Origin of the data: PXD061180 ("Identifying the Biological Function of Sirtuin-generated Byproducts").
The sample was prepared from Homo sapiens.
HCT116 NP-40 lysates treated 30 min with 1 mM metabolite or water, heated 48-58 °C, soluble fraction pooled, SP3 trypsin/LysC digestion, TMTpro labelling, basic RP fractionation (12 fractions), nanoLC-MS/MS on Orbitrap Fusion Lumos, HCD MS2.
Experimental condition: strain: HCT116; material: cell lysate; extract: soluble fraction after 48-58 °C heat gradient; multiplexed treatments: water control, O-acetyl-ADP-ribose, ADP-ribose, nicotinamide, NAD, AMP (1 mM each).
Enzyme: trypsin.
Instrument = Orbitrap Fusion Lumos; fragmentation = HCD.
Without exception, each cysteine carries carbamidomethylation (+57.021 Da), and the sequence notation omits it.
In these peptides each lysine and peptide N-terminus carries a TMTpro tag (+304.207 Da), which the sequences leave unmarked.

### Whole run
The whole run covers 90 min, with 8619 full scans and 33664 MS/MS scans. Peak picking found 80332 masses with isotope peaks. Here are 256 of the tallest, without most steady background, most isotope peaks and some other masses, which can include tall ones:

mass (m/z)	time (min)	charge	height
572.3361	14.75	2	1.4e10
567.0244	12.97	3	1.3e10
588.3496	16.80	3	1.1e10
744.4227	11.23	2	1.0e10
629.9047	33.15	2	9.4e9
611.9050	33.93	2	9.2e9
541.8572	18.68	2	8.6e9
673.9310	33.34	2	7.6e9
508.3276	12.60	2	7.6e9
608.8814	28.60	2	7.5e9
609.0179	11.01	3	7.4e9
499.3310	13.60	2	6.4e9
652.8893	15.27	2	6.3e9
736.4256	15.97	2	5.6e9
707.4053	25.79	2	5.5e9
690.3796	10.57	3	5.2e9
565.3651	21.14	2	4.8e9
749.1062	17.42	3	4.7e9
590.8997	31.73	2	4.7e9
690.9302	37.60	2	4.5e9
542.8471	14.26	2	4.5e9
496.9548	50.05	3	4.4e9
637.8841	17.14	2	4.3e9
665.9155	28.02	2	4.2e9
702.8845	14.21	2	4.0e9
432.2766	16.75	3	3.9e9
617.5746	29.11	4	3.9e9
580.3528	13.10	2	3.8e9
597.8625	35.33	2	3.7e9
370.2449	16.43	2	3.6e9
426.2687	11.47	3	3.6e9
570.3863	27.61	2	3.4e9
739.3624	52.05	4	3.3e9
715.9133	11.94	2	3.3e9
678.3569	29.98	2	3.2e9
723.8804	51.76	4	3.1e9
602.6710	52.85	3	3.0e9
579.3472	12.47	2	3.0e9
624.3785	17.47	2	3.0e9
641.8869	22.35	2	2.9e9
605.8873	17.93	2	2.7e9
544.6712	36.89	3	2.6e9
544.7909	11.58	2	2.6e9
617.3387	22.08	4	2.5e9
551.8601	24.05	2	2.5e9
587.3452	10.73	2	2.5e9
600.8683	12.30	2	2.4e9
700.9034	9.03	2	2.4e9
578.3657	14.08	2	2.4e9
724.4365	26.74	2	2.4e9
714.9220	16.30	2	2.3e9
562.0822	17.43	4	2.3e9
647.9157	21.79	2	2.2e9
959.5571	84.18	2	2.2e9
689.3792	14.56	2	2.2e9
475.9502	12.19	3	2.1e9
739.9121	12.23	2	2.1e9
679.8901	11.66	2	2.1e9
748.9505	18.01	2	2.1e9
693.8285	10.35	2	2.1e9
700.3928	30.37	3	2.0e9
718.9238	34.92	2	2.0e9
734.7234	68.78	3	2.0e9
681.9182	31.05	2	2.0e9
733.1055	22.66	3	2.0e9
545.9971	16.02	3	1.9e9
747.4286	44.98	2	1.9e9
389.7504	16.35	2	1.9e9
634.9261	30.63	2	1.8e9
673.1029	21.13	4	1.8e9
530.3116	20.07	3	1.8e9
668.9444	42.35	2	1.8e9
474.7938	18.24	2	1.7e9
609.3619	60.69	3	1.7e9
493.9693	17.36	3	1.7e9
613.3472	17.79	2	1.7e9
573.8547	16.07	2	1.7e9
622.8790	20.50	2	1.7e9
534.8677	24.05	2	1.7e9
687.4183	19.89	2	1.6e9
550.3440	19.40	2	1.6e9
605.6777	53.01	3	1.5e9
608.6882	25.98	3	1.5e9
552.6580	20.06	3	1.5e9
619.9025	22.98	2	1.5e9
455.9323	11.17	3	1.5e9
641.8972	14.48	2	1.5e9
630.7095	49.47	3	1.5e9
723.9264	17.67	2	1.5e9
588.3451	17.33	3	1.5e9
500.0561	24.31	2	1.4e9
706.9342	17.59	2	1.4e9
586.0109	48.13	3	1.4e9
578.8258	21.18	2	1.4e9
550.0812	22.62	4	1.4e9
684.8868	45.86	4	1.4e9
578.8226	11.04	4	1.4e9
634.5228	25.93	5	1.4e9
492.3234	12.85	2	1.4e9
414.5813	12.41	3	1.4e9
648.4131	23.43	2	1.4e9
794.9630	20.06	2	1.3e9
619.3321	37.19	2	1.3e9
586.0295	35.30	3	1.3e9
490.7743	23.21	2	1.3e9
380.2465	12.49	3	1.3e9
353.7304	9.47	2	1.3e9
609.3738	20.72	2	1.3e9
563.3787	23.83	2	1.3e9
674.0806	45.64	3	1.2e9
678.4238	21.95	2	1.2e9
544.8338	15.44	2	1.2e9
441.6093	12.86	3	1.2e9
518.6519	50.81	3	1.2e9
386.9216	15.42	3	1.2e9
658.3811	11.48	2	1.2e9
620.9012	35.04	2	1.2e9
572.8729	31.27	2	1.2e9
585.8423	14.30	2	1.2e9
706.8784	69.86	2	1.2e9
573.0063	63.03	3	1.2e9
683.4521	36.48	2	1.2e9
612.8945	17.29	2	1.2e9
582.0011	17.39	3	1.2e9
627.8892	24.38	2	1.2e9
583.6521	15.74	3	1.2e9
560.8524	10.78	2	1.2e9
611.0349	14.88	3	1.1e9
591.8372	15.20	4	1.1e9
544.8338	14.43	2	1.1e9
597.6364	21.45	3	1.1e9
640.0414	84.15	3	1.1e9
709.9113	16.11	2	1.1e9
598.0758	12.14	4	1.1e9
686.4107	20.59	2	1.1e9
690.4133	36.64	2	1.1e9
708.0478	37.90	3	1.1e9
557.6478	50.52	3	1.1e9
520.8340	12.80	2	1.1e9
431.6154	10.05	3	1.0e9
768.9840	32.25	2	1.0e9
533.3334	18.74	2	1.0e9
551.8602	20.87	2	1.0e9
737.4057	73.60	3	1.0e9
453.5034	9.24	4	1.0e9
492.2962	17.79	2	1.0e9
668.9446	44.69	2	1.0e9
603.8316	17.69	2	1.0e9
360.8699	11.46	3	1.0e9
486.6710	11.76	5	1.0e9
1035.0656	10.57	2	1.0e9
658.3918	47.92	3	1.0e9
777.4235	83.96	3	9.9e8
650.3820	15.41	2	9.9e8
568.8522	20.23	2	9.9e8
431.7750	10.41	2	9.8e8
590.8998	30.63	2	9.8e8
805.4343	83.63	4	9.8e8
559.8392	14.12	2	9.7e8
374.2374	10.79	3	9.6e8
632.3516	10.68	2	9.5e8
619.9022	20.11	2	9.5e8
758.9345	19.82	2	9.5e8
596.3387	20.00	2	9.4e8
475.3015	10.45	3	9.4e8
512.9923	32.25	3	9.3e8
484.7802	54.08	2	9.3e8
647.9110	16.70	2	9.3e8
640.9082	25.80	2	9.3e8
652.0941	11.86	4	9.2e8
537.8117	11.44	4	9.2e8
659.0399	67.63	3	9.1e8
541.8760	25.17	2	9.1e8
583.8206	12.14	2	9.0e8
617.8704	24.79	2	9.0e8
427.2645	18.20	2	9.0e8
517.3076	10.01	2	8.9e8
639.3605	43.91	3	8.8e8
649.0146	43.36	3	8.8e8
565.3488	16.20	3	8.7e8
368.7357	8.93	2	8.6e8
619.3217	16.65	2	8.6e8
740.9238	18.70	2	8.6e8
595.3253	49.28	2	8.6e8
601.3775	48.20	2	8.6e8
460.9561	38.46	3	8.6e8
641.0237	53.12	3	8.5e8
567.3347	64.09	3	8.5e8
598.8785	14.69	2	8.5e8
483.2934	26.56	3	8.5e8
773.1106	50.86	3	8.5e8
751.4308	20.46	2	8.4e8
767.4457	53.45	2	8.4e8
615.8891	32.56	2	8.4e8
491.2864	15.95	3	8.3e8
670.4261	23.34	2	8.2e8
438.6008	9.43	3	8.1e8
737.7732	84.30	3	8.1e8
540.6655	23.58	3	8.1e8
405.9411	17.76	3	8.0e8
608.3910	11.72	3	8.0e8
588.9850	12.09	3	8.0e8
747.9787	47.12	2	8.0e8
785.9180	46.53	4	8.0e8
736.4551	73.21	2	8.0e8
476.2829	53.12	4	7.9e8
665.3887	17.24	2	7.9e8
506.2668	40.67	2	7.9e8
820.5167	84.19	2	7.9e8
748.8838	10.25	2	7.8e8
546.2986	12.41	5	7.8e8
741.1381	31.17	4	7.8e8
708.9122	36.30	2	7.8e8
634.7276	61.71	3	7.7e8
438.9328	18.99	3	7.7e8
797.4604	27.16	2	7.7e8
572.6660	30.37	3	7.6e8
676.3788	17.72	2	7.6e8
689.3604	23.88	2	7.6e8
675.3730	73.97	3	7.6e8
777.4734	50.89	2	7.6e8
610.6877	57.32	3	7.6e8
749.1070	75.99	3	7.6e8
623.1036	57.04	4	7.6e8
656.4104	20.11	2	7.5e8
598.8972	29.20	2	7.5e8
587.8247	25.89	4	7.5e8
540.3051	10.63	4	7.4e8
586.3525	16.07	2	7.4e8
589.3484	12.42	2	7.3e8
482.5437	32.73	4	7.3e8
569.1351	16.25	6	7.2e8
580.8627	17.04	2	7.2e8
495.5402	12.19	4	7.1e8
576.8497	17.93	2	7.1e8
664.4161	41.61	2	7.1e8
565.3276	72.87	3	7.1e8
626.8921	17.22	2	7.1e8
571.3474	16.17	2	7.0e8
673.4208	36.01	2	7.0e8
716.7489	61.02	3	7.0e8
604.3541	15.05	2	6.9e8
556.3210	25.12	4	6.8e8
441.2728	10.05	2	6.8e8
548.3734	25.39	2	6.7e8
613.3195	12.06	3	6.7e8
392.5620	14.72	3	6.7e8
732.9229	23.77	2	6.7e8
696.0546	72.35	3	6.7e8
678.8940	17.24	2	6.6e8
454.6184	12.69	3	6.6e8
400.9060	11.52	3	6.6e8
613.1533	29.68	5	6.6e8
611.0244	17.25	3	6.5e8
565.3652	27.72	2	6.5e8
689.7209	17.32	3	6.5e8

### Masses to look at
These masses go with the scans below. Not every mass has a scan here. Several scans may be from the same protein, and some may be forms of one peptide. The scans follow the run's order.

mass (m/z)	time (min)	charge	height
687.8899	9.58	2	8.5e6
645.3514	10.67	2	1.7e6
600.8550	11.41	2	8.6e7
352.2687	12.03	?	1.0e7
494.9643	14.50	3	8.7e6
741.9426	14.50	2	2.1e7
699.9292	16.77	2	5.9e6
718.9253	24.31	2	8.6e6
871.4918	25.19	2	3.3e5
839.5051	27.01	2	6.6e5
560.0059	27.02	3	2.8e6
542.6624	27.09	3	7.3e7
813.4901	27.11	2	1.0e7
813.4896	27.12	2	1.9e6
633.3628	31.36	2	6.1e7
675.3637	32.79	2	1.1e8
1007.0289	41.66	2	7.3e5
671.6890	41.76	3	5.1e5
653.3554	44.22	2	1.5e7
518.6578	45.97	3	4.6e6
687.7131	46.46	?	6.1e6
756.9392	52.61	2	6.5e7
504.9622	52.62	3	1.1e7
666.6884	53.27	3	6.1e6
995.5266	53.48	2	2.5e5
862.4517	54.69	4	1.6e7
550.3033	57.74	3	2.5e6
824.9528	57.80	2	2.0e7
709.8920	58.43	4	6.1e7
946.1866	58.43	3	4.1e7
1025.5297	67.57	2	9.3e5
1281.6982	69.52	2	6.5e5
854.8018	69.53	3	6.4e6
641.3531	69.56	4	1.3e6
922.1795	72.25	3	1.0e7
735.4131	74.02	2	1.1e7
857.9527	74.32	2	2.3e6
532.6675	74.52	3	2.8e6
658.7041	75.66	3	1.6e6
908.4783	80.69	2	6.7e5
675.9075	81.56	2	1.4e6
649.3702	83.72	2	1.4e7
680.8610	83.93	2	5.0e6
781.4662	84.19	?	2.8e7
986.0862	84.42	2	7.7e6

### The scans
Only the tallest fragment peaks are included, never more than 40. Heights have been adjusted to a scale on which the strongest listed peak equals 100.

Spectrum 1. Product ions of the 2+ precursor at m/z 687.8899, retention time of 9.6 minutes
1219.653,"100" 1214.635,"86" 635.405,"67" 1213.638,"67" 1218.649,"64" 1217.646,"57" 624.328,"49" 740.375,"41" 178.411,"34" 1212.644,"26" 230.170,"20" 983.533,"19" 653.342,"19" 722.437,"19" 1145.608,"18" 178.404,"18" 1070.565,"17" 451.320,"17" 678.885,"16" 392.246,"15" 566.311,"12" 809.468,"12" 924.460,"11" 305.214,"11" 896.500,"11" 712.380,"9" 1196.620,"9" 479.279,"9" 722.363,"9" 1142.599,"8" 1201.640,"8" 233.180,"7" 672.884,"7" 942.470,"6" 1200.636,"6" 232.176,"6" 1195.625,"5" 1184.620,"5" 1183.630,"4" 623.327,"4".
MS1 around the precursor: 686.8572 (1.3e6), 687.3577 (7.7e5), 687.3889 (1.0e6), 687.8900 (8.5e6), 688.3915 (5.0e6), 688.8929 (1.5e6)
Leading candidate: SSSSSPSK (prob. 0.99)
From: GTPase-activating protein and VPS9 domain-containing protein 1 (GAPVD1, Q14C86) (or a close relative)
Matched peaks:
451.320	y1
635.405	y3
722.437	y4
809.468	y5
896.500	y6
983.533	y7
392.246	b1
479.279	b2
566.311	b3
653.342	b4
740.375	b5
924.460	b7
722.363	b5-H2O
712.380	a5
678.885	prec-H2O^2
305.214	whole tag

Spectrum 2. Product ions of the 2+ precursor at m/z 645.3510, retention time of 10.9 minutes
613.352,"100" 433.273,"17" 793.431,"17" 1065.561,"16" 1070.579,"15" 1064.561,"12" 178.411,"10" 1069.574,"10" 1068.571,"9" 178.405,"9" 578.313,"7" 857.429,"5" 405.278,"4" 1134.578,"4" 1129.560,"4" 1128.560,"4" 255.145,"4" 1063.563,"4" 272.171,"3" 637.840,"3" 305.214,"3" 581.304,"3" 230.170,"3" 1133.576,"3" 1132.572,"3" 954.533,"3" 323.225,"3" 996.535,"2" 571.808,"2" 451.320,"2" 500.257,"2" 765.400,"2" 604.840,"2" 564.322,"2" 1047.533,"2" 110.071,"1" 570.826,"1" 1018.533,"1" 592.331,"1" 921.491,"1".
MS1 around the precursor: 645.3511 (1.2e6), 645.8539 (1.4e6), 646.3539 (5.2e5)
Leading candidate: QPM[Oxidation]LGGNPR (prob. 0.98)
From: Nuclear receptor coactivator 3 (NCOA3, Q9Y6Q9)
Matched peaks:
272.171	y2
500.257	y5
857.429	y8
433.273	b1
1018.533	b7
255.145	y2-NH3
793.431	y8-CH4SO
954.533	b7-CH4SO
405.278	a1
613.352	prec-CH4SO^2
305.214	whole tag

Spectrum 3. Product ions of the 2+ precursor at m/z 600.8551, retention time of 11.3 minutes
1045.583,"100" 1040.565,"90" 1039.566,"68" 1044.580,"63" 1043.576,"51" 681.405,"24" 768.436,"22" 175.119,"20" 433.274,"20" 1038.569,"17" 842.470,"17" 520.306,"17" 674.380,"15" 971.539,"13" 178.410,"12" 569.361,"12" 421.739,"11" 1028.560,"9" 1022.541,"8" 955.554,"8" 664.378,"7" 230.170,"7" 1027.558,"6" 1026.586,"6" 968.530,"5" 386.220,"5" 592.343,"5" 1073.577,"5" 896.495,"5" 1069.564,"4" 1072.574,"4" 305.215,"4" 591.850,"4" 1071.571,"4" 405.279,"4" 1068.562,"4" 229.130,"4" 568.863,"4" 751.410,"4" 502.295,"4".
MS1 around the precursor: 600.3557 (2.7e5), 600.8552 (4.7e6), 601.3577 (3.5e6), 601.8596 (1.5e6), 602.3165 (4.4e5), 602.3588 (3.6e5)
Leading candidate: QSPGPALAR (prob. 0.99)
From: Forkhead box protein K1 (FOXK1, P85037)
Matched peaks:
175.119	y1
681.405	y7
768.436	y8
433.274	b1
520.306	b2
674.380	b4
842.470	b6
955.554	b7
1026.586	b8
229.130	y2-NH3
664.378	y7-NH3
751.410	y8-NH3
502.295	b2-H2O
405.279	a1
591.850	prec-H2O^2
592.343	prec-NH3^2
305.215	whole tag

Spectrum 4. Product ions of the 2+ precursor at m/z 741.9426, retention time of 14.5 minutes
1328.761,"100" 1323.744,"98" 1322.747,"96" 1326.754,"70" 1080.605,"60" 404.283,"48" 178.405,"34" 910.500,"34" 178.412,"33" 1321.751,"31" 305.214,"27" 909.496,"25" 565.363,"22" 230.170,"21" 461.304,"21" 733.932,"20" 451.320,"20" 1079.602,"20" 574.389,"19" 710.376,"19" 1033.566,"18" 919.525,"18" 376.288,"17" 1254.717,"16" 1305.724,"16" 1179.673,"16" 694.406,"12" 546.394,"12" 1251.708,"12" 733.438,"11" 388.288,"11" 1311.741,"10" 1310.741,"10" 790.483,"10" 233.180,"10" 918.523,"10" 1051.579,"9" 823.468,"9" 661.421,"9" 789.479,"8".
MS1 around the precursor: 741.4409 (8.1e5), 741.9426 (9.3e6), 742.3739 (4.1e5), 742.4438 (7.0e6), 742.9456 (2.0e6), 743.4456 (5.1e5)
Leading candidate: VGISQENK (prob. 0.99)
From: PSME3-interacting protein (PSME3IP1, Q9GZU8)
Matched peaks:
451.320	y1
565.363	y2
694.406	y3
909.496	y5
1079.602	y7
404.283	b1
461.304	b2
574.389	b3
661.421	b4
789.479	b5
918.523	b6
376.288	a1
546.394	a3
305.214	whole tag

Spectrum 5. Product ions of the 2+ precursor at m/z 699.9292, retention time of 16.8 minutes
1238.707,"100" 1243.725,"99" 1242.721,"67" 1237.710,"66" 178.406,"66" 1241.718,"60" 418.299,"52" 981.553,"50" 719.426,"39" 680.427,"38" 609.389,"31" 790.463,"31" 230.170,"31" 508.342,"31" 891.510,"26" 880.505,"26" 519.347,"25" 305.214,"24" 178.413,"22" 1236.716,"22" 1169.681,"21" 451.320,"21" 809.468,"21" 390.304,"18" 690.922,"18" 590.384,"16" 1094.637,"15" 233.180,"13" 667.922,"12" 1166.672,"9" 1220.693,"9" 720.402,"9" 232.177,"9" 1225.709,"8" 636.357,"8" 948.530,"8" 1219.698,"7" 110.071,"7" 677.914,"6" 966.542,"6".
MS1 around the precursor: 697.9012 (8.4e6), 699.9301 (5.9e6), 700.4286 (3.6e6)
Leading candidate: LTAEATGK (prob. 0.50); alternatively ITAEATGK (prob. 0.50)
These differ only by I and L, which have the same mass.
From: Nuclear receptor coactivator 3 (NCOA3, Q9Y6Q9) (or a close relative)
Matched peaks, assuming the first:
451.320	y1
508.342	y2
609.389	y3
680.427	y4
809.468	y5
880.505	y6
981.553	y7
418.299	b1
519.347	b2
590.384	b3
719.426	b4
790.463	b5
891.510	b6
948.530	b7
390.304	a1
690.922	prec-H2O^2
305.214	whole tag

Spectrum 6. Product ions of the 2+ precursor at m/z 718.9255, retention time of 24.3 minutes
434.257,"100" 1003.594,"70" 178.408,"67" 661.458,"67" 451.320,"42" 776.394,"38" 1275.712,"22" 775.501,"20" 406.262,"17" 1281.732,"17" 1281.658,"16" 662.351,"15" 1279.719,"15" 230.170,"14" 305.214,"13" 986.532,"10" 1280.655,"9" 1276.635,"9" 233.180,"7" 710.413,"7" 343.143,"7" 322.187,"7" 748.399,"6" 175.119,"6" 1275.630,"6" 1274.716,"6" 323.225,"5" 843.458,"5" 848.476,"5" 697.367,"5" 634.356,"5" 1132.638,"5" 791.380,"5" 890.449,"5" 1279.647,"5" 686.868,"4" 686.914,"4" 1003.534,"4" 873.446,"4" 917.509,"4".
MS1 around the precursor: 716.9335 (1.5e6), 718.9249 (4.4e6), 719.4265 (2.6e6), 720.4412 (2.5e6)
Leading candidate: EPMNPIK (prob. 0.99)
From: Inorganic pyrophosphatase 2, mitochondrial (PPA2, Q9H2U2)
Matched peaks:
451.320	y1
661.458	y3
775.501	y4
1003.594	y6
434.257	b1
662.351	b3
776.394	b4
873.446	b5
986.532	b6
406.262	a1
634.356	a3
748.399	a4
710.413	prec-NH3^2
343.143	internal PMN
305.214	whole tag

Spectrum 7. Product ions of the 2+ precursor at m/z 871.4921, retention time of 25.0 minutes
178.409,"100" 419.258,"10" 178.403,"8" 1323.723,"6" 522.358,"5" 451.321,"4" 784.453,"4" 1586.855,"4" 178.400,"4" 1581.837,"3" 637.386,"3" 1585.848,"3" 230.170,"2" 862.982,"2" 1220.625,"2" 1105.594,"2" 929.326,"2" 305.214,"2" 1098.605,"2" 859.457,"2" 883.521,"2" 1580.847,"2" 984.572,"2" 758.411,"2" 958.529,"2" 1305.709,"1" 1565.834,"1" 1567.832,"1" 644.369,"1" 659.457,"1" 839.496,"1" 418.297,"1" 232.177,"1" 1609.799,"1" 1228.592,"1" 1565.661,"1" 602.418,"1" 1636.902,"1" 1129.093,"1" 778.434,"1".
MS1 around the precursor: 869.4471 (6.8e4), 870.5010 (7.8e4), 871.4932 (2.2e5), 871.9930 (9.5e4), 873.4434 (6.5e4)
Leading candidate: NPQNTVFDAK (prob. 0.99)
From: Heat shock 70 kDa protein 1A (HSPA1A, P0DMV8) (or a close relative)
Matched peaks:
451.321	y1
522.358	y2
637.386	y3
784.453	y4
883.521	y5
984.572	y6
1098.605	y7
1323.723	y9
419.258	b1
644.369	b3
758.411	b4
859.457	b5
958.529	b6
1105.594	b7
1220.625	b8
1305.709	y9-H2O
862.982	prec-NH3^2
305.214	whole tag

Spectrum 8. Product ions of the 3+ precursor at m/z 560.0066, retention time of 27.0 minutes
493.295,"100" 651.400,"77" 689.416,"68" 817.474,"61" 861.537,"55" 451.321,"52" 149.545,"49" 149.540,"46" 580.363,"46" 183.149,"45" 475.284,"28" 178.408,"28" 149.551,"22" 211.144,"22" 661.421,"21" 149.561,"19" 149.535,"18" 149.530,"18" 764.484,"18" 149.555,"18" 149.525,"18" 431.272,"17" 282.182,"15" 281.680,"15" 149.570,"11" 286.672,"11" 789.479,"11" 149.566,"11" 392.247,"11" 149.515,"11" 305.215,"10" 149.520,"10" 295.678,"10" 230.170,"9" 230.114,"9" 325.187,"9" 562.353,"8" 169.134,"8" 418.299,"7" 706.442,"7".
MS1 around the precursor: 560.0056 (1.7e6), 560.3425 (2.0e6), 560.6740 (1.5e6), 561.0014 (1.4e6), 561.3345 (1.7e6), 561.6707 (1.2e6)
Leading candidate: STPVQPLAEK (prob. 0.99)
From: Palladin (PALLD, Q8WX93)
Matched peaks:
451.321	y1
580.363	y2
651.400	y3
764.484	y4
861.537	y5
431.272	y5^2
392.247	b1
493.295	b2
689.416	b4
817.474	b5
281.680	y2-H2O^2
475.284	b2-H2O
562.353	a3
661.421	a4
789.479	a5
183.149	internal PL-CO
211.144	internal PL
282.182	internal PLA
325.187	internal PVQ
305.215	whole tag

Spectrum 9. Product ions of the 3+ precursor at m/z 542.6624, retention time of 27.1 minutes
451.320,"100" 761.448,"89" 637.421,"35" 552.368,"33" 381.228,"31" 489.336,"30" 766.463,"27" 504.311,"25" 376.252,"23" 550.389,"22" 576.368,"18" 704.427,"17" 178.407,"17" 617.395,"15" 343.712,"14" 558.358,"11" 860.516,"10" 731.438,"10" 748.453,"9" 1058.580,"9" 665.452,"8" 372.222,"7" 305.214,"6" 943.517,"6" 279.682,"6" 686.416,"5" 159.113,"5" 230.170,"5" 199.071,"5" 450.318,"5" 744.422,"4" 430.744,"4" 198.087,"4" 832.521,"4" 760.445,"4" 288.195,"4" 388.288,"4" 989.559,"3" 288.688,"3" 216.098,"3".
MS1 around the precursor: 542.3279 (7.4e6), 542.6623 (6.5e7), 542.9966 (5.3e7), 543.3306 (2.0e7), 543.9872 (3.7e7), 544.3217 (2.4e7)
Leading candidate: ALSQGVESVK (prob. 0.99)
From: Mitochondrial import inner membrane translocase subunit TIM44 (TIMM44, O43615)
Matched peaks:
451.320	y1
550.389	y2
637.421	y3
766.463	y4
376.252	b1
489.336	b2
576.368	b3
704.427	b4
761.448	b5
860.516	b6
989.559	b7
748.453	y4-H2O
558.358	b3-H2O
686.416	b4-H2O
744.422	b5-NH3
1058.580	b8-H2O
832.521	a6
198.087	internal SQ-H2O
216.098	internal SQ
305.214	whole tag

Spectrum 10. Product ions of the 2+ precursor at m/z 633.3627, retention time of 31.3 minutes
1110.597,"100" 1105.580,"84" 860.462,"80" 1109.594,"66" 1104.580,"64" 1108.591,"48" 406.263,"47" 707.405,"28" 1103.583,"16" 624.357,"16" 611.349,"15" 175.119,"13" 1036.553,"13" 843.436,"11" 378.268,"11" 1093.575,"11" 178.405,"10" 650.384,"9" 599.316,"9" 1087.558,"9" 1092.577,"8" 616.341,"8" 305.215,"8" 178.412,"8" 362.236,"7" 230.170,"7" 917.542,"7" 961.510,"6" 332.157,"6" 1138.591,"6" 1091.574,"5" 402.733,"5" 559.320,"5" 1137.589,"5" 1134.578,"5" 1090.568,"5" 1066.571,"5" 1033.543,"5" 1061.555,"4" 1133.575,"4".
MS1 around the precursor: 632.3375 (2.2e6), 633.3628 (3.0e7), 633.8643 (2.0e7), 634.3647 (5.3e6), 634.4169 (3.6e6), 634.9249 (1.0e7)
Leading candidate: TPFGPLSSR (prob. 0.99)
From: Forkhead box protein K1 (FOXK1, P85037)
Matched peaks:
175.119	y1
559.320	y5
616.341	y6
860.462	y8
406.263	b1
650.384	b3
707.405	b4
917.542	b6
332.157	y3-NH3
599.316	y6-NH3
843.436	y8-NH3
378.268	a1
624.357	prec-H2O^2
305.215	whole tag

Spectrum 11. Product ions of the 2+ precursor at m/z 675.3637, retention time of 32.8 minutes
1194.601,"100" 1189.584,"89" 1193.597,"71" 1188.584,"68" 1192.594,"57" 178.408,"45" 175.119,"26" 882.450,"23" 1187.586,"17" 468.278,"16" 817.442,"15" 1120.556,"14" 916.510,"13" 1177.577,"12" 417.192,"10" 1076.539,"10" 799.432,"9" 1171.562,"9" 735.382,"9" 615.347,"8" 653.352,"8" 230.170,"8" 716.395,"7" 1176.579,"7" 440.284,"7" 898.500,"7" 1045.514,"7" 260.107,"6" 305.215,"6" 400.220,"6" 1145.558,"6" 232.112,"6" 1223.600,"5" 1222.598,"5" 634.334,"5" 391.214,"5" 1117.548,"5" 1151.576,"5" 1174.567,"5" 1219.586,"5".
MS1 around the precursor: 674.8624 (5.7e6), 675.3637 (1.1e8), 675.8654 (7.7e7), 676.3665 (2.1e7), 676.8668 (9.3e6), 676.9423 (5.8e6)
Leading candidate: YFTTVCVR (prob. 0.99)
From: GTPase-activating protein and VPS9 domain-containing protein 1 (GAPVD1, Q14C86)
Matched peaks:
175.119	y1
634.334	y5
735.382	y6
882.450	y7
468.278	b1
615.347	b2
716.395	b3
817.442	b4
916.510	b5
1076.539	b6
417.192	y3-NH3
799.432	b4-H2O
898.500	b5-H2O
440.284	a1
305.215	whole tag

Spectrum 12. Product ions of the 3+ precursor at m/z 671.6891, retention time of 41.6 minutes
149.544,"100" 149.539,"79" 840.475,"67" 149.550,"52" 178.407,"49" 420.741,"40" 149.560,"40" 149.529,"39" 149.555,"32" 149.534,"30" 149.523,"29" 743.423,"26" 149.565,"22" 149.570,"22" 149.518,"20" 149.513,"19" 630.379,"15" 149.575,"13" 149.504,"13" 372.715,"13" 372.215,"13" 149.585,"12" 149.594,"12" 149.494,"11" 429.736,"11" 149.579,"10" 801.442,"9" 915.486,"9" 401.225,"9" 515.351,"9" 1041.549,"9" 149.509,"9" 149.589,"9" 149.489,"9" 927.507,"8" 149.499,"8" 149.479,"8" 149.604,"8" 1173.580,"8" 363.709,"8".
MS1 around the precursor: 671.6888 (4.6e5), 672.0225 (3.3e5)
Leading candidate: PLDGGGGGGGGSPPCLVVR (prob. 0.90)
From: Ras and Rab interactor 3 (RIN3, Q8TB24)
Matched peaks:
743.423	y6
372.215	y6^2
840.475	y7
420.741	y7^2
927.507	y8
1041.549	y10
515.351	b2
630.379	b3
801.442	b6
915.486	b8
1173.580	b12

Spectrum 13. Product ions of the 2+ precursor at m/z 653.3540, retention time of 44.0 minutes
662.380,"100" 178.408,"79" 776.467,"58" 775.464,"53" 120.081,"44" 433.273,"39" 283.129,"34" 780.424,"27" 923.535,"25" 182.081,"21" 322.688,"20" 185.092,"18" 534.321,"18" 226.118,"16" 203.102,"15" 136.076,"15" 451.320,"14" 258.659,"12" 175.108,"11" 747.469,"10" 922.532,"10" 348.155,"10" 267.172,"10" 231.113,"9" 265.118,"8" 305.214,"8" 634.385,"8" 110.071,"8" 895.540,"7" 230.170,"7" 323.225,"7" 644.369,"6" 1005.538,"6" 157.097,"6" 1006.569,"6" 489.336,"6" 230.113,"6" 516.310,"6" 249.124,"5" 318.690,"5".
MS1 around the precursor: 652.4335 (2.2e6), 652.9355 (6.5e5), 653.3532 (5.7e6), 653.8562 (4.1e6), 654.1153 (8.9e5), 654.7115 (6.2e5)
Leading candidate: QTQIFTTY (prob. 0.99)
From: Heat shock 70 kDa protein 1A (HSPA1A, P0DMV8) (or a close relative)
Matched peaks:
182.081	y1
283.129	y2
433.273	b1
534.321	b2
662.380	b3
775.464	b4
922.532	b5
265.118	y2-H2O
516.310	b2-H2O
644.369	b3-H2O
634.385	a3
747.469	a4
175.108	internal TT-CO
185.092	internal TT-H2O
203.102	internal TT
230.113	internal TQ
231.113	internal FT-H2O
249.124	internal FT
120.081	immonium F
136.076	immonium Y
305.214	whole tag

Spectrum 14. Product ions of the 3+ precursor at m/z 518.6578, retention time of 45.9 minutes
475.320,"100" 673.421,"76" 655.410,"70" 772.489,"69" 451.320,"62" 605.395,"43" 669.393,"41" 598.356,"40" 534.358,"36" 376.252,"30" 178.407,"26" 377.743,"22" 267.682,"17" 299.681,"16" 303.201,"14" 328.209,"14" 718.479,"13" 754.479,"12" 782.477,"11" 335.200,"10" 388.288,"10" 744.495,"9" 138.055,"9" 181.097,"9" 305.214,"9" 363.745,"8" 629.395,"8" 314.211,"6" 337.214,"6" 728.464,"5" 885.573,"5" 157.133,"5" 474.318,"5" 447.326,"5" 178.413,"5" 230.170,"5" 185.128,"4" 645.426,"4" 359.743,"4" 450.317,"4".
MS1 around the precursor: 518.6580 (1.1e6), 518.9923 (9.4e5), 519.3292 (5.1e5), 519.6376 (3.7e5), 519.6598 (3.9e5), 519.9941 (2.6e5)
Leading candidate: unidentified

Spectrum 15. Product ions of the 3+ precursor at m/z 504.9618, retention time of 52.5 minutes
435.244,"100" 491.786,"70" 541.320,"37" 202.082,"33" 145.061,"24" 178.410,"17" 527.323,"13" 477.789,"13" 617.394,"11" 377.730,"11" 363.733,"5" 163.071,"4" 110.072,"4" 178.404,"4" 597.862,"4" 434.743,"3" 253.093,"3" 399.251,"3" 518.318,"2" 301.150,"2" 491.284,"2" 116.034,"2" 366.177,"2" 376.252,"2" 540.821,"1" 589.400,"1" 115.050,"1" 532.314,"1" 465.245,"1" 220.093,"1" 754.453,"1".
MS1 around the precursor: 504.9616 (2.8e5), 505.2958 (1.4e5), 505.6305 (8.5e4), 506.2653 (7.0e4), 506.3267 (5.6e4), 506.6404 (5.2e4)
Leading candidate: AQIHDLVLVGGS (prob. 0.99)
From: Heat shock 70 kDa protein 1A (HSPA1A, P0DMV8)
Matched peaks:
163.071	y2
220.093	y3
376.252	b1
617.394	b3
754.453	b4
377.730	b4^2
435.244	b5^2
491.786	b6^2
541.320	b7^2
597.862	b8^2
145.061	y2-H2O
202.082	y3-H2O
301.150	y4-H2O
532.314	b7-H2O^2
589.400	a3
115.050	internal GG
253.093	internal HD
366.177	internal IHD
465.245	internal HDLV
110.072	immonium H

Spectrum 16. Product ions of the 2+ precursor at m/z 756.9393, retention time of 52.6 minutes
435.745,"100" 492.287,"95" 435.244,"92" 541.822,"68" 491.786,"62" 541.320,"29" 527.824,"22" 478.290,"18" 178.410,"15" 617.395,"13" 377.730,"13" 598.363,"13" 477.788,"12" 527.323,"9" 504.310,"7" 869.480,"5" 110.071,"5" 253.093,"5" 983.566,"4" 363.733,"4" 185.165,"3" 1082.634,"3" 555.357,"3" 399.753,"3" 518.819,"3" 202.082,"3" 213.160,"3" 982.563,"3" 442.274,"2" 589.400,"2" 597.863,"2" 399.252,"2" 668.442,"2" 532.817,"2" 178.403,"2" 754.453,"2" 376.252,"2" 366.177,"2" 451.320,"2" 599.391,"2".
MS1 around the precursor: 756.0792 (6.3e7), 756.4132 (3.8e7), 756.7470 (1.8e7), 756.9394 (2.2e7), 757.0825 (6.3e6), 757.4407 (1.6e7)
The same neutral mass as scan 15, at another charge and at about the same time. The peaks in common include that scan's b1, b3, b4, b6^2, b7^2 and b8^2.
Leading candidate: AQIHDLVLVGGS (prob. 0.99)
From: Heat shock 70 kDa protein 1A (HSPA1A, P0DMV8)
Matched peaks:
376.252	b1
504.310	b2
617.395	b3
754.453	b4
869.480	b5
982.563	b6
491.786	b6^2
541.320	b7^2
597.863	b8^2
202.082	y3-H2O
589.400	a3
366.177	internal IHD
110.071	immonium H

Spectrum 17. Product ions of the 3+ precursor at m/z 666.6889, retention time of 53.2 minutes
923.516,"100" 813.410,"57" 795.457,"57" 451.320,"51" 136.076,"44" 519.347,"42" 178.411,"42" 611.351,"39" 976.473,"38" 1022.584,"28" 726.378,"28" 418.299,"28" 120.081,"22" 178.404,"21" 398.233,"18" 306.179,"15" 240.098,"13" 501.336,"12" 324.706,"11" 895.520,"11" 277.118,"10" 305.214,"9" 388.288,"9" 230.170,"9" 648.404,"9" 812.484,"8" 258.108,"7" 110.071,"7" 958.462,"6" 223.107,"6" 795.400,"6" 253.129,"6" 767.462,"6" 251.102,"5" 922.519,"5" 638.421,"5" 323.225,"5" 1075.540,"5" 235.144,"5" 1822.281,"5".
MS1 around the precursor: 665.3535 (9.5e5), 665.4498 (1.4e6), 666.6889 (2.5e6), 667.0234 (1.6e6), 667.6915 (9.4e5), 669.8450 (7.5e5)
Leading candidate: LTFEQVYSDCK (prob. 0.99)
From: Prominin-1 (PROM1, O43490)
Matched peaks:
451.320	y1
611.351	y2
306.179	y2^2
726.378	y3
813.410	y4
976.473	y5
1075.540	y6
418.299	b1
519.347	b2
795.457	b4
923.516	b5
1022.584	b6
795.400	y4-H2O
958.462	y5-H2O
501.336	b2-H2O
648.404	b3-H2O
638.421	a3
767.462	a4
895.520	a5
223.107	internal YS-CO
240.098	internal EQ-H2O
251.102	internal YS
258.108	internal EQ
277.118	internal FE
120.081	immonium F
136.076	immonium Y
305.214	whole tag

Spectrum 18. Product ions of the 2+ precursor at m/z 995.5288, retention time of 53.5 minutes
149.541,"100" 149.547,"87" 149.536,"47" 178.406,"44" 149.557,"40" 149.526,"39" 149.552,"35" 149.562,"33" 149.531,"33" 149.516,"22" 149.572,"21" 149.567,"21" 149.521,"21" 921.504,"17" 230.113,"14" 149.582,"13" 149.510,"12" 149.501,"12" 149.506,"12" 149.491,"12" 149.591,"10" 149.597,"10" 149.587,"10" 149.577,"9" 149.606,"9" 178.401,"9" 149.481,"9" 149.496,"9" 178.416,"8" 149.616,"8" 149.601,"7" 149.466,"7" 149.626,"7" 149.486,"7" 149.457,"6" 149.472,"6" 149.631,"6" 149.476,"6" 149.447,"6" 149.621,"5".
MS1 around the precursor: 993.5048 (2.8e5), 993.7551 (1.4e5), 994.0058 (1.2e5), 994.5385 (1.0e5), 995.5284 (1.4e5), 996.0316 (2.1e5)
Leading candidate: SM[Oxidation]VSPVPSPTGTISVPN (prob. 0.50)
From: Forkhead box protein K1 (FOXK1, P85037), if the peptide is right
Matched peaks:
230.113	y2
921.504	b6

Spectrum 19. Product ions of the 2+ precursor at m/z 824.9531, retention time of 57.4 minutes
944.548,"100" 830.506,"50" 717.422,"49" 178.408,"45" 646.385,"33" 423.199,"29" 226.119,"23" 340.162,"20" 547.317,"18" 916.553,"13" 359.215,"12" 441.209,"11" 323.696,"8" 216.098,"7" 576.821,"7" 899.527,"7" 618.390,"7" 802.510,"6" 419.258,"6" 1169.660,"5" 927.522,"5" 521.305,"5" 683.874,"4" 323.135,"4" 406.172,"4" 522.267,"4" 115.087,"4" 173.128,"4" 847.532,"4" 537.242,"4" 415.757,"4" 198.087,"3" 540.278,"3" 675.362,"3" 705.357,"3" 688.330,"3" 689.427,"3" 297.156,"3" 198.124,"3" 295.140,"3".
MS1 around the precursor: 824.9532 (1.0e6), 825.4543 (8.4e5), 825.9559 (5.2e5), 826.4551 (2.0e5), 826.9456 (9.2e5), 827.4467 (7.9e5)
Leading candidate: NQVALNPQNTVF (prob. 0.99)
From: Heat shock 70 kDa protein 1A (HSPA1A, P0DMV8)
Matched peaks:
705.357	y6
419.258	b1
547.317	b2
646.385	b3
717.422	b4
830.506	b5
944.548	b6
1169.660	b8
688.330	y6-NH3
927.522	b6-NH3
618.390	a3
689.427	a4
802.510	a5
916.553	a6
198.087	internal NT-H2O
198.124	internal PQ-CO
216.098	internal NT
226.119	internal PQ
340.162	internal NPQ
441.209	internal PQNT
540.278	internal PQNTV

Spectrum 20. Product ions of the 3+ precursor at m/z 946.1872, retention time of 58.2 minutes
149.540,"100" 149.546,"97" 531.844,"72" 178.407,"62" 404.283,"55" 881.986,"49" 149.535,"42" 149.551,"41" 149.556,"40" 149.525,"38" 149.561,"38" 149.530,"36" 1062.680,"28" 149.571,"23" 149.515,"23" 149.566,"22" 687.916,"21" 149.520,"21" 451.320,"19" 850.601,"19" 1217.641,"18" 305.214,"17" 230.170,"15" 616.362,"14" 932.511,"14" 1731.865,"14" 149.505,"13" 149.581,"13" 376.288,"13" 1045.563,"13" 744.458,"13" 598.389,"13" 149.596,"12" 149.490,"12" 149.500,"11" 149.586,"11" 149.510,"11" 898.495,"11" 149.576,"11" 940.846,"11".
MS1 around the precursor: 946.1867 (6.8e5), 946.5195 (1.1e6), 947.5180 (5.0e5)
Leading candidate: VPDGKPENQFAFNGEFK (prob. 0.90)
From: Inorganic pyrophosphatase 2, mitochondrial (PPA2, Q9H2U2)
Matched peaks:
451.320	y1
598.389	y2
898.495	y5
1045.563	y6
1731.865	y12
404.283	b1
616.362	b3
376.288	a1
305.214	whole tag

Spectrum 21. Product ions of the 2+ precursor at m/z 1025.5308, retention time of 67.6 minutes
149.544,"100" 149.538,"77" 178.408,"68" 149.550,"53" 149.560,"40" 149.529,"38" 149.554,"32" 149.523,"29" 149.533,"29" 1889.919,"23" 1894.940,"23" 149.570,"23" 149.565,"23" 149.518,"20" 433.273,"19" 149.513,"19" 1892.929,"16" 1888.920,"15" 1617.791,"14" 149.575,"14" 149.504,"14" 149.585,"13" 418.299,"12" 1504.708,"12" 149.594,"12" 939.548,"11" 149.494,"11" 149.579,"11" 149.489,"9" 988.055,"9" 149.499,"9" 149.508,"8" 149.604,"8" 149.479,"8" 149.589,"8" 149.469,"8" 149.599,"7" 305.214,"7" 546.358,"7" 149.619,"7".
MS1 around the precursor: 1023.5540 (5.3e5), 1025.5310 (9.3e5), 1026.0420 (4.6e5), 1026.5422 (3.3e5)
Leading candidate: QLGFQETAYGEFLSR (prob. 0.60)
From: GTPase-activating protein and VPS9 domain-containing protein 1 (GAPVD1, Q14C86), if the peptide is right
Matched peaks:
1504.708	y13
1617.791	y14
433.273	b1
546.358	b2
305.214	whole tag

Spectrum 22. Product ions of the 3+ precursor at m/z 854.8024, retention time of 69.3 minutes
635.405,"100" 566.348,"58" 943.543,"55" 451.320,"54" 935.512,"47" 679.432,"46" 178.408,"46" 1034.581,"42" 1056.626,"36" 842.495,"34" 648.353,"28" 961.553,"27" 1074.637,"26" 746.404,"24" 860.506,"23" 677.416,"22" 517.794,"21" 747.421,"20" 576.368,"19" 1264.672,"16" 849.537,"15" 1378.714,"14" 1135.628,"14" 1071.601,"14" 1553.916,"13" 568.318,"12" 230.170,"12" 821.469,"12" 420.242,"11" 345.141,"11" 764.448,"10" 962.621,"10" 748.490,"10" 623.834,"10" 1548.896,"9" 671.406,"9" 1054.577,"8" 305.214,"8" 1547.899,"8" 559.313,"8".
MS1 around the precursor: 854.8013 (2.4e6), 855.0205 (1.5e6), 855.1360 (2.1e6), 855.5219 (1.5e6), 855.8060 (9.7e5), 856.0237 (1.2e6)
Leading candidate: TGLTSGNVTENLQTYIDK (prob. 0.99)
From: ATPase PAAT (PAAT, Q9H8K7)
Matched peaks:
451.320	y1
566.348	y2
679.432	y3
842.495	y4
943.543	y5
1071.601	y6
576.368	b3
677.416	b4
764.448	b5
821.469	b6
935.512	b7
1034.581	b8
1135.628	b9
1264.672	b10
1378.714	b11
1054.577	y6-NH3
345.141	internal TEN
305.214	whole tag

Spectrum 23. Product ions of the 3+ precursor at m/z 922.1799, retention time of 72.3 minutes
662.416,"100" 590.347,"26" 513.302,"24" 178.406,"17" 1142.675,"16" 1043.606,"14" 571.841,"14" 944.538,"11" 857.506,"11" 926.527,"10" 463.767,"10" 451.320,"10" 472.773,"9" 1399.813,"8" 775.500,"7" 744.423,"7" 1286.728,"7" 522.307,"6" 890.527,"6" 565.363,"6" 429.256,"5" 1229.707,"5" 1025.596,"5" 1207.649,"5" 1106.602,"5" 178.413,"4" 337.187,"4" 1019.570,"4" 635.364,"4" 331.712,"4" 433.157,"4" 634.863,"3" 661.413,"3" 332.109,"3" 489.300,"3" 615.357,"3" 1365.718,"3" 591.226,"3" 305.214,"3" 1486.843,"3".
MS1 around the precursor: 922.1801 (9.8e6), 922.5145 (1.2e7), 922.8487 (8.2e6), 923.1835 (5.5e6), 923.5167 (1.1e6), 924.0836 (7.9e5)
Leading candidate: PSTPGLSVVSGISATSEDIPNK (prob. 0.99)
From: GTPase-activating protein and VPS9 domain-containing protein 1 (GAPVD1, Q14C86)
Matched peaks:
451.320	y1
565.363	y2
662.416	y3
331.712	y3^2
775.500	y4
890.527	y5
1019.570	y6
1106.602	y7
1207.649	y8
1365.718	y10
489.300	b2
590.347	b3
744.423	b5
857.506	b6
944.538	b7
1043.606	b8
1142.675	b9
1229.707	b10
1286.728	b11
1399.813	b12
1486.843	b13
926.527	b7-H2O
1025.596	b8-H2O
332.109	internal SED
433.157	internal TSED
305.214	whole tag

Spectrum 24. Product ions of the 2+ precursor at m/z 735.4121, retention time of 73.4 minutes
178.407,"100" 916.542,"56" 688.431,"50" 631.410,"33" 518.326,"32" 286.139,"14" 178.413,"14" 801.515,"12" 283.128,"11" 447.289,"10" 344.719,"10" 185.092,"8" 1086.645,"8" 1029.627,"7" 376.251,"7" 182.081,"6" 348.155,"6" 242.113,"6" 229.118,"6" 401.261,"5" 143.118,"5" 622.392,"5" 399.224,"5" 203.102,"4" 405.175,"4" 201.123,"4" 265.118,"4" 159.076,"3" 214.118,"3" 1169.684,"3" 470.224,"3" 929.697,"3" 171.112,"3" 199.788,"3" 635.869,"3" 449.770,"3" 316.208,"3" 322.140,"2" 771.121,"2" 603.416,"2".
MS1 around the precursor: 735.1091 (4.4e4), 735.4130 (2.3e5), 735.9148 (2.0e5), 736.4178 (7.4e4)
Leading candidate: AAAIGIDLGTTY (prob. 0.99)
From: Heat shock 70 kDa protein 1A (HSPA1A, P0DMV8)
Matched peaks:
182.081	y1
283.128	y2
376.251	b1
447.289	b2
518.326	b3
631.410	b4
688.431	b5
801.515	b6
916.542	b7
1029.627	b8
1086.645	b9
265.118	y2-H2O
1169.684	b10-H2O
603.416	a4
143.118	internal IG-CO
159.076	internal GT
171.112	internal IG
185.092	internal TT-H2O
201.123	internal ID-CO
203.102	internal TT
229.118	internal ID
286.139	internal GID
399.224	internal IGID

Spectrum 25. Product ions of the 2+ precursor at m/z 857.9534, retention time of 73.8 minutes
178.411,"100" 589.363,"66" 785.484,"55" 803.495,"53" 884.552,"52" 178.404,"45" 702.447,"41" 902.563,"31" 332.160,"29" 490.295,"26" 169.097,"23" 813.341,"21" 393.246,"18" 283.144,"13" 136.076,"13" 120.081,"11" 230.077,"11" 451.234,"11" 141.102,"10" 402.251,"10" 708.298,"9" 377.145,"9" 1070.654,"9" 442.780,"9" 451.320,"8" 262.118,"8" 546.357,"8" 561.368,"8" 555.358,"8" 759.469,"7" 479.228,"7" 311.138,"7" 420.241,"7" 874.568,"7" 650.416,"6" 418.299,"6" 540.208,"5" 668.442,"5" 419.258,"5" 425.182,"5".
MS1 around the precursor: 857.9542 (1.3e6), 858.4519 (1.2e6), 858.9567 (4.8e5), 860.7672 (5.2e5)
Leading candidate: NAVITVPAYFNDS (prob. 0.99)
From: Heat shock 70 kDa protein 1A (HSPA1A, P0DMV8) (or a close relative)
Matched peaks:
813.341	y7
419.258	b1
490.295	b2
589.363	b3
702.447	b4
803.495	b5
902.563	b6
1070.654	b8
785.484	b5-H2O
884.552	b6-H2O
561.368	a3
874.568	a6
141.102	internal PA-CO
169.097	internal PA
230.077	internal ND
262.118	internal FN
283.144	internal YF-CO
311.138	internal YF
332.160	internal PAY
377.145	internal FND
425.182	internal YFN
479.228	internal PAYF
540.208	internal YFND
708.298	internal PAYFND
120.081	immonium F
136.076	immonium Y

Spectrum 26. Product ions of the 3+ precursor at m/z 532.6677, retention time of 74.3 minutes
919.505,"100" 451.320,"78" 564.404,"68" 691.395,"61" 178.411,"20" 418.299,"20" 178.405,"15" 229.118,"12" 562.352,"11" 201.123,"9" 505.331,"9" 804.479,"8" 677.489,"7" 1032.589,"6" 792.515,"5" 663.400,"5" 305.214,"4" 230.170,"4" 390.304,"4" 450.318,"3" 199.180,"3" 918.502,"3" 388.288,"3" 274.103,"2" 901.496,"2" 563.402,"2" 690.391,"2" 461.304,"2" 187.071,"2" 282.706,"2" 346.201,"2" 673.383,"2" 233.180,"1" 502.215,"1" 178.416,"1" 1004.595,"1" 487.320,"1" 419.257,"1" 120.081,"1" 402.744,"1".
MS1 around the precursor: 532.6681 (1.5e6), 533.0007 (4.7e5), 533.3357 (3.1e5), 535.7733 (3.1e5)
Leading candidate: ISGELDILK (prob. 0.99)
From: Mitochondrial import inner membrane translocase subunit TIM44 (TIMM44, O43615)
Matched peaks:
451.320	y1
564.404	y2
282.706	y2^2
677.489	y3
792.515	y4
418.299	b1
505.331	b2
562.352	b3
691.395	b4
804.479	b5
919.505	b6
1032.589	b7
487.320	b2-H2O
673.383	b4-H2O
901.496	b6-H2O
390.304	a1
663.400	a4
1004.595	a7
187.071	internal GE
201.123	internal LD-CO
229.118	internal LD
274.103	internal SGE
305.214	whole tag

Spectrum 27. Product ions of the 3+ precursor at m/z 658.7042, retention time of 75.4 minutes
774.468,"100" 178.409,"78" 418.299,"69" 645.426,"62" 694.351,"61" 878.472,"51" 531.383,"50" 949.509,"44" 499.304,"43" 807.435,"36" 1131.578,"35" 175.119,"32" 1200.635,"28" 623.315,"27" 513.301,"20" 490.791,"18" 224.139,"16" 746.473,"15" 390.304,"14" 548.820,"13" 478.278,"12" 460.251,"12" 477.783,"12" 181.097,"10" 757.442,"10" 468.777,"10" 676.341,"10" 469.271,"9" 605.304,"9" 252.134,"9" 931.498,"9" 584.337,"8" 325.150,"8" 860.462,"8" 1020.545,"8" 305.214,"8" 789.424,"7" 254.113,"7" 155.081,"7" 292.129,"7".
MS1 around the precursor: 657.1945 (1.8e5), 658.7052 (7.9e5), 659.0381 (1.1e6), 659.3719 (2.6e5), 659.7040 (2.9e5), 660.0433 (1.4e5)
Leading candidate: IINEPT[Dehydrated]AAAIAYGLDR (prob. 0.90)
From: Heat shock 70 kDa protein 1A (HSPA1A, P0DMV8) (or a close relative)
Matched peaks:
175.119	y1
460.251	y4
623.315	y5
694.351	y6
807.435	y7
878.472	y8
949.509	y9
1020.545	y10
1200.635	y12
418.299	b1
531.383	b2
645.426	b3
774.468	b4
605.304	y5-H2O
676.341	y6-H2O
789.424	y7-H2O
860.462	y8-H2O
931.498	y9-H2O
757.442	b4-NH3
390.304	a1
746.473	a4
155.081	internal T[Dehydrated]A
181.097	internal PT[Dehydrated]
252.134	internal PT[Dehydrated]A
292.129	internal AYG
305.214	whole tag

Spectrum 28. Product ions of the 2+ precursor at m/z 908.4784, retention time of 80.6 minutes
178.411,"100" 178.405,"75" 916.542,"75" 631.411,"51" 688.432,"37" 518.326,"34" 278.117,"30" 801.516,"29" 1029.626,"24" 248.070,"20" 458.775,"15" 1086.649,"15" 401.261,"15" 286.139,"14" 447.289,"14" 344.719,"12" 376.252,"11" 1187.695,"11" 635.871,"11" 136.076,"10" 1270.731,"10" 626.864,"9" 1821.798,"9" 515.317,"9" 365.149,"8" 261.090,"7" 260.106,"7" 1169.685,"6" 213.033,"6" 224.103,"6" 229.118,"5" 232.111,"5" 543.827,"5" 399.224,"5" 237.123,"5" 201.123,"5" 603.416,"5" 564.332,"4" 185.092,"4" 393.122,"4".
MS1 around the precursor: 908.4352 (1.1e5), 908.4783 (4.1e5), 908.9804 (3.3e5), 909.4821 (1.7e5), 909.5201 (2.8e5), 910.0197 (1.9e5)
Compared with scan 24, the neutral mass is about 346.13 Da heavier. Recurring here: scan 24's b2, b3, b4, b5, b6, b7, b8 and b9.
Leading candidate: AAAIGIDLGTTYSCV (prob. 0.99)
From: Heat shock 70 kDa protein 1A (HSPA1A, P0DMV8)
Matched peaks:
278.117	y2
365.149	y3
376.252	b1
447.289	b2
518.326	b3
631.411	b4
688.432	b5
801.516	b6
916.542	b7
1029.626	b8
1086.649	b9
1187.695	b10
260.106	y2-H2O
1169.685	b10-H2O
1270.731	b11-H2O
603.416	a4
201.123	internal ID-CO
229.118	internal ID
248.070	internal SC
286.139	internal GID
399.224	internal IGID
136.076	immonium Y

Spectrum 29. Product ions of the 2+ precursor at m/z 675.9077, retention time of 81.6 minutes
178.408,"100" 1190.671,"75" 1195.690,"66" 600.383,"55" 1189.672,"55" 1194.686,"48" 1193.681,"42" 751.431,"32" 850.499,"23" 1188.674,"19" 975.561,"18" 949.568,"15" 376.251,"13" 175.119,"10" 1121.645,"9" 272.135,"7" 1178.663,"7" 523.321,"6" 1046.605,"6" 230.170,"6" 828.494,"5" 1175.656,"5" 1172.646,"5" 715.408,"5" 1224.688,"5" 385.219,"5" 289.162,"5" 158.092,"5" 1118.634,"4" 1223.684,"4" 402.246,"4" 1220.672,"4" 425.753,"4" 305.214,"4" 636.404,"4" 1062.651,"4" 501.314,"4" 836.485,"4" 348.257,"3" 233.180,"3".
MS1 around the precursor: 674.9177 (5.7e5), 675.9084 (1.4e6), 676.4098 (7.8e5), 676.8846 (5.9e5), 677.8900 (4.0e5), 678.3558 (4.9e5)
Leading candidate: AFLDVVIGGR (prob. 0.99)
From: GTPase-activating protein and VPS9 domain-containing protein 1 (GAPVD1, Q14C86)
Matched peaks:
175.119	y1
289.162	y3
402.246	y4
501.314	y5
600.383	y6
715.408	y7
828.494	y8
975.561	y9
376.251	b1
523.321	b2
636.404	b3
751.431	b4
850.499	b5
949.568	b6
1062.651	b7
158.092	y1-NH3
272.135	y3-NH3
385.219	y4-NH3
348.257	a1
305.214	whole tag

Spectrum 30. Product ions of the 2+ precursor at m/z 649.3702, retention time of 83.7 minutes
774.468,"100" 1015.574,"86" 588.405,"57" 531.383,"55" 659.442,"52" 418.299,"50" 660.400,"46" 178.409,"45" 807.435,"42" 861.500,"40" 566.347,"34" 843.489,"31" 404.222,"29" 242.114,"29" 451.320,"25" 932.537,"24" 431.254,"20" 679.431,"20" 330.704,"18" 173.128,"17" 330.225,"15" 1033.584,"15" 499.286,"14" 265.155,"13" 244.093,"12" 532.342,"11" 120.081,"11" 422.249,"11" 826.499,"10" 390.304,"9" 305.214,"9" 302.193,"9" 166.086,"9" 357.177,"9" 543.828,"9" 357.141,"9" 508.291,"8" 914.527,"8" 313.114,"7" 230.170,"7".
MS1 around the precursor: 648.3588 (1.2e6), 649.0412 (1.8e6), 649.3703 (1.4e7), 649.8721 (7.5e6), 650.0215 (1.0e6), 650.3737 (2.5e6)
Leading candidate: LLGADSATVF (prob. 0.99)
From: Palladin (PALLD, Q8WX93)
Matched peaks:
166.086	y1
265.155	y2
418.299	b1
531.383	b2
588.405	b3
659.442	b4
774.468	b5
861.500	b6
932.537	b7
1033.584	b8
843.489	b6-H2O
914.527	b7-H2O
1015.574	b8-H2O
390.304	a1
244.093	internal GAD
357.177	internal LGAD
120.081	immonium F
305.214	whole tag

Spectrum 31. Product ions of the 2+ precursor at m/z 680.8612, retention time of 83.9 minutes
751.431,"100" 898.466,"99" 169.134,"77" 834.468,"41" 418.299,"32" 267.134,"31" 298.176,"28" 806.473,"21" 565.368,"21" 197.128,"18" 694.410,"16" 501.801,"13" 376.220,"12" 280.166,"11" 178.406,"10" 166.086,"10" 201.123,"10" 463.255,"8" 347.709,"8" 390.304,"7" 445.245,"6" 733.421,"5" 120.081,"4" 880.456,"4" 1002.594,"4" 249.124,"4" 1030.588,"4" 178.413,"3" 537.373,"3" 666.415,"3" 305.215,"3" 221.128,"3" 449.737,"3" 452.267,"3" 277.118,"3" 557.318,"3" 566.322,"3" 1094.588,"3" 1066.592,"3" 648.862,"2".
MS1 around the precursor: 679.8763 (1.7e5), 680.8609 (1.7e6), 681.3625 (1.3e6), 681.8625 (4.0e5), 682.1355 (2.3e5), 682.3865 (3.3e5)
Leading candidate: IFEGM[Oxidation]PVTF (prob. 0.99)
From: Palladin (PALLD, Q8WX93)
Matched peaks:
166.086	y1
267.134	y2
463.255	y4
418.299	b1
565.368	b2
694.410	b3
751.431	b4
898.466	b5
1094.588	b7
249.124	y2-H2O
445.245	y4-H2O
733.421	b4-H2O
834.468	b5-CH4SO
880.456	b5-H2O
1030.588	b7-CH4SO
390.304	a1
537.373	a2
666.415	a3
1066.592	a7
648.862	prec-CH4SO^2
169.134	internal PV-CO
197.128	internal PV
201.123	internal VT
277.118	internal FE
280.166	internal PVT-H2O
298.176	internal PVT
120.081	immonium F
305.215	whole tag

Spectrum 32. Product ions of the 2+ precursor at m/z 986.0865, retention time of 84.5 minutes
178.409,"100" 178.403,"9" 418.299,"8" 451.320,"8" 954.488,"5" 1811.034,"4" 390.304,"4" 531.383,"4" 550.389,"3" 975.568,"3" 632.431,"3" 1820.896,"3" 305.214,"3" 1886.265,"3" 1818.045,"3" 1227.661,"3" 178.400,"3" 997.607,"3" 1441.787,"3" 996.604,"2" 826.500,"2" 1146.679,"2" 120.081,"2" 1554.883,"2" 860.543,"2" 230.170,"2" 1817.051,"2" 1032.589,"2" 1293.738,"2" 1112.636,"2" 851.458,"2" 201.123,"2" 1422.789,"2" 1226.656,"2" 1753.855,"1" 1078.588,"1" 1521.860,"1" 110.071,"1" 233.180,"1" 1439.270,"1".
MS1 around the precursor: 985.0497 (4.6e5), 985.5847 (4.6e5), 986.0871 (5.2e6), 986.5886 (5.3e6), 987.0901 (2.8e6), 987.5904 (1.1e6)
Leading candidate: ILTIDDGIFEVK (prob. 0.99)
From: Heat shock 70 kDa protein 1A (HSPA1A, P0DMV8) (or a close relative)
Matched peaks:
451.320	y1
550.389	y2
826.500	y4
996.604	y6
1226.656	y8
418.299	b1
531.383	b2
632.431	b3
860.543	b5
975.568	b6
1032.589	b7
1422.789	y10-H2O
390.304	a1
120.081	immonium F
305.214	whole tag
997.607	y6 13C

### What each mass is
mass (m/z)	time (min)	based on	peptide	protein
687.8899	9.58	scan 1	SSSSSPSK	GAPVD1 (or a close relative)
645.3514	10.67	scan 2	QPM[Oxidation]LGGNPR	NCOA3
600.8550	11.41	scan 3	QSPGPALAR	FOXK1
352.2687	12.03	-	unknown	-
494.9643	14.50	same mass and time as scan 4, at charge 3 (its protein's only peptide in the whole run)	VGISQENK	PSME3IP1 (rests on one peptide)
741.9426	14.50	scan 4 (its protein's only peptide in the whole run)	VGISQENK	PSME3IP1 (rests on one peptide)
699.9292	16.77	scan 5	LTAEATGK (I or L uncertain)	NCOA3 (or a close relative)
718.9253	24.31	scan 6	EPMNPIK	PPA2
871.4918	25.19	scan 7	NPQNTVFDAK	HSPA1A (or a close relative)
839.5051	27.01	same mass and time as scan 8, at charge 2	STPVQPLAEK	PALLD
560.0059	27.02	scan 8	STPVQPLAEK	PALLD
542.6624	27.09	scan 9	ALSQGVESVK	TIMM44
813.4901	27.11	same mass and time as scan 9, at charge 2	ALSQGVESVK	TIMM44
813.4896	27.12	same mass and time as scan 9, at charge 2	ALSQGVESVK	TIMM44
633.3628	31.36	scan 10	TPFGPLSSR	FOXK1
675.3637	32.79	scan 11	YFTTVCVR	GAPVD1
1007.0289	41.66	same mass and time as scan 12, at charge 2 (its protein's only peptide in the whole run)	PLDGGGGGGGGSPPCLVVR	RIN3 (rests on one peptide)
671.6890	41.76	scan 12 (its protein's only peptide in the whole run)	PLDGGGGGGGGSPPCLVVR	RIN3 (rests on one peptide)
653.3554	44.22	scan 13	QTQIFTTY	HSPA1A (or a close relative)
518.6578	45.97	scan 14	unknown	-
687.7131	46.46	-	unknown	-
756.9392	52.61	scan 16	AQIHDLVLVGGS	HSPA1A
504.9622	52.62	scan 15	AQIHDLVLVGGS	HSPA1A
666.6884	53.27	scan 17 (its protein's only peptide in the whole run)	LTFEQVYSDCK	PROM1 (rests on one peptide)
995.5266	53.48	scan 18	SM[Oxidation]VSPVPSPTGTISVPN (uncertain)	FOXK1, if the peptide is right
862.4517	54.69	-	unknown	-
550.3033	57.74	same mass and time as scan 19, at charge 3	NQVALNPQNTVF	HSPA1A
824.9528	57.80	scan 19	NQVALNPQNTVF	HSPA1A
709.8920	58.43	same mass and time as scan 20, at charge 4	VPDGKPENQFAFNGEFK	PPA2
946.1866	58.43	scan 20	VPDGKPENQFAFNGEFK	PPA2
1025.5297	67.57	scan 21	QLGFQETAYGEFLSR (uncertain)	GAPVD1, if the peptide is right
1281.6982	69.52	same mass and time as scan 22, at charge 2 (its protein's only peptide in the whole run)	TGLTSGNVTENLQTYIDK	PAAT (rests on one peptide)
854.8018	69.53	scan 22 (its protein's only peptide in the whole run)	TGLTSGNVTENLQTYIDK	PAAT (rests on one peptide)
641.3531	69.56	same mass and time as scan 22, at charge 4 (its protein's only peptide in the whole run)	TGLTSGNVTENLQTYIDK	PAAT (rests on one peptide)
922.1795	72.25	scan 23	PSTPGLSVVSGISATSEDIPNK	GAPVD1
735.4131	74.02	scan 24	AAAIGIDLGTTY	HSPA1A
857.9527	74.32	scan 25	NAVITVPAYFNDS	HSPA1A (or a close relative)
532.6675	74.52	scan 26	ISGELDILK	TIMM44
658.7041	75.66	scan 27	IINEPT[Dehydrated]AAAIAYGLDR	HSPA1A (or a close relative)
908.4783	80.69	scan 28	AAAIGIDLGTTYSCV	HSPA1A
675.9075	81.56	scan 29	AFLDVVIGGR	GAPVD1
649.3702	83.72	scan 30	LLGADSATVF	PALLD
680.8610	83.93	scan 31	IFEGM[Oxidation]PVTF	PALLD
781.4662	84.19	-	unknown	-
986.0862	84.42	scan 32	ILTIDDGIFEVK	HSPA1A (or a close relative)

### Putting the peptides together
- Scans 1, 11, 23 and 29: 4 peptides of GTPase-activating protein and VPS9 domain-containing protein 1 (GAPVD1, Q14C86). These scans cover residues 377-386, 760-781, 946-953 and 1248-1255 of its 1478 residues. 1 of the peptides could also come from a close relative. Scan 21 may belong here too.
- Scans 2 and 5: 2 peptides of Nuclear receptor coactivator 3 (NCOA3, Q9Y6Q9). These scans cover residues 701-708 and 882-890 of its 1424 residues. 1 of the peptides could also come from a close relative.
- Scans 3 and 10: 2 peptides of Forkhead box protein K1 (FOXK1, P85037). These scans cover residues 100-108 and 407-415 of its 733 residues. Scan 18 may belong here too.
- Scans 6 and 20: 2 peptides of Inorganic pyrophosphatase 2, mitochondrial (PPA2, Q9H2U2). These scans cover residues 112-118 and 243-259 of its 334 residues.
- Scans 7, 13, 15, 16, 19, 24, 25, 27, 28 and 32: 9 peptides of Heat shock 70 kDa protein 1A (HSPA1A, P0DMV8). These scans cover residues 4-18, 57-71, 141-153, 172-187, 209-220, 329-340 and 424-431 of its 641 residues. 5 of the peptides could also come from a close relative.
- Scans 8, 30 and 31: 3 peptides of Palladin (PALLD, Q8WX93). These scans cover residues 99-108, 936-945 and 1012-1020 of its 1383 residues.
- Scans 9 and 26: 2 peptides of Mitochondrial import inner membrane translocase subunit TIM44 (TIMM44, O43615). These scans cover residues 178-187 and 332-340 of its 452 residues.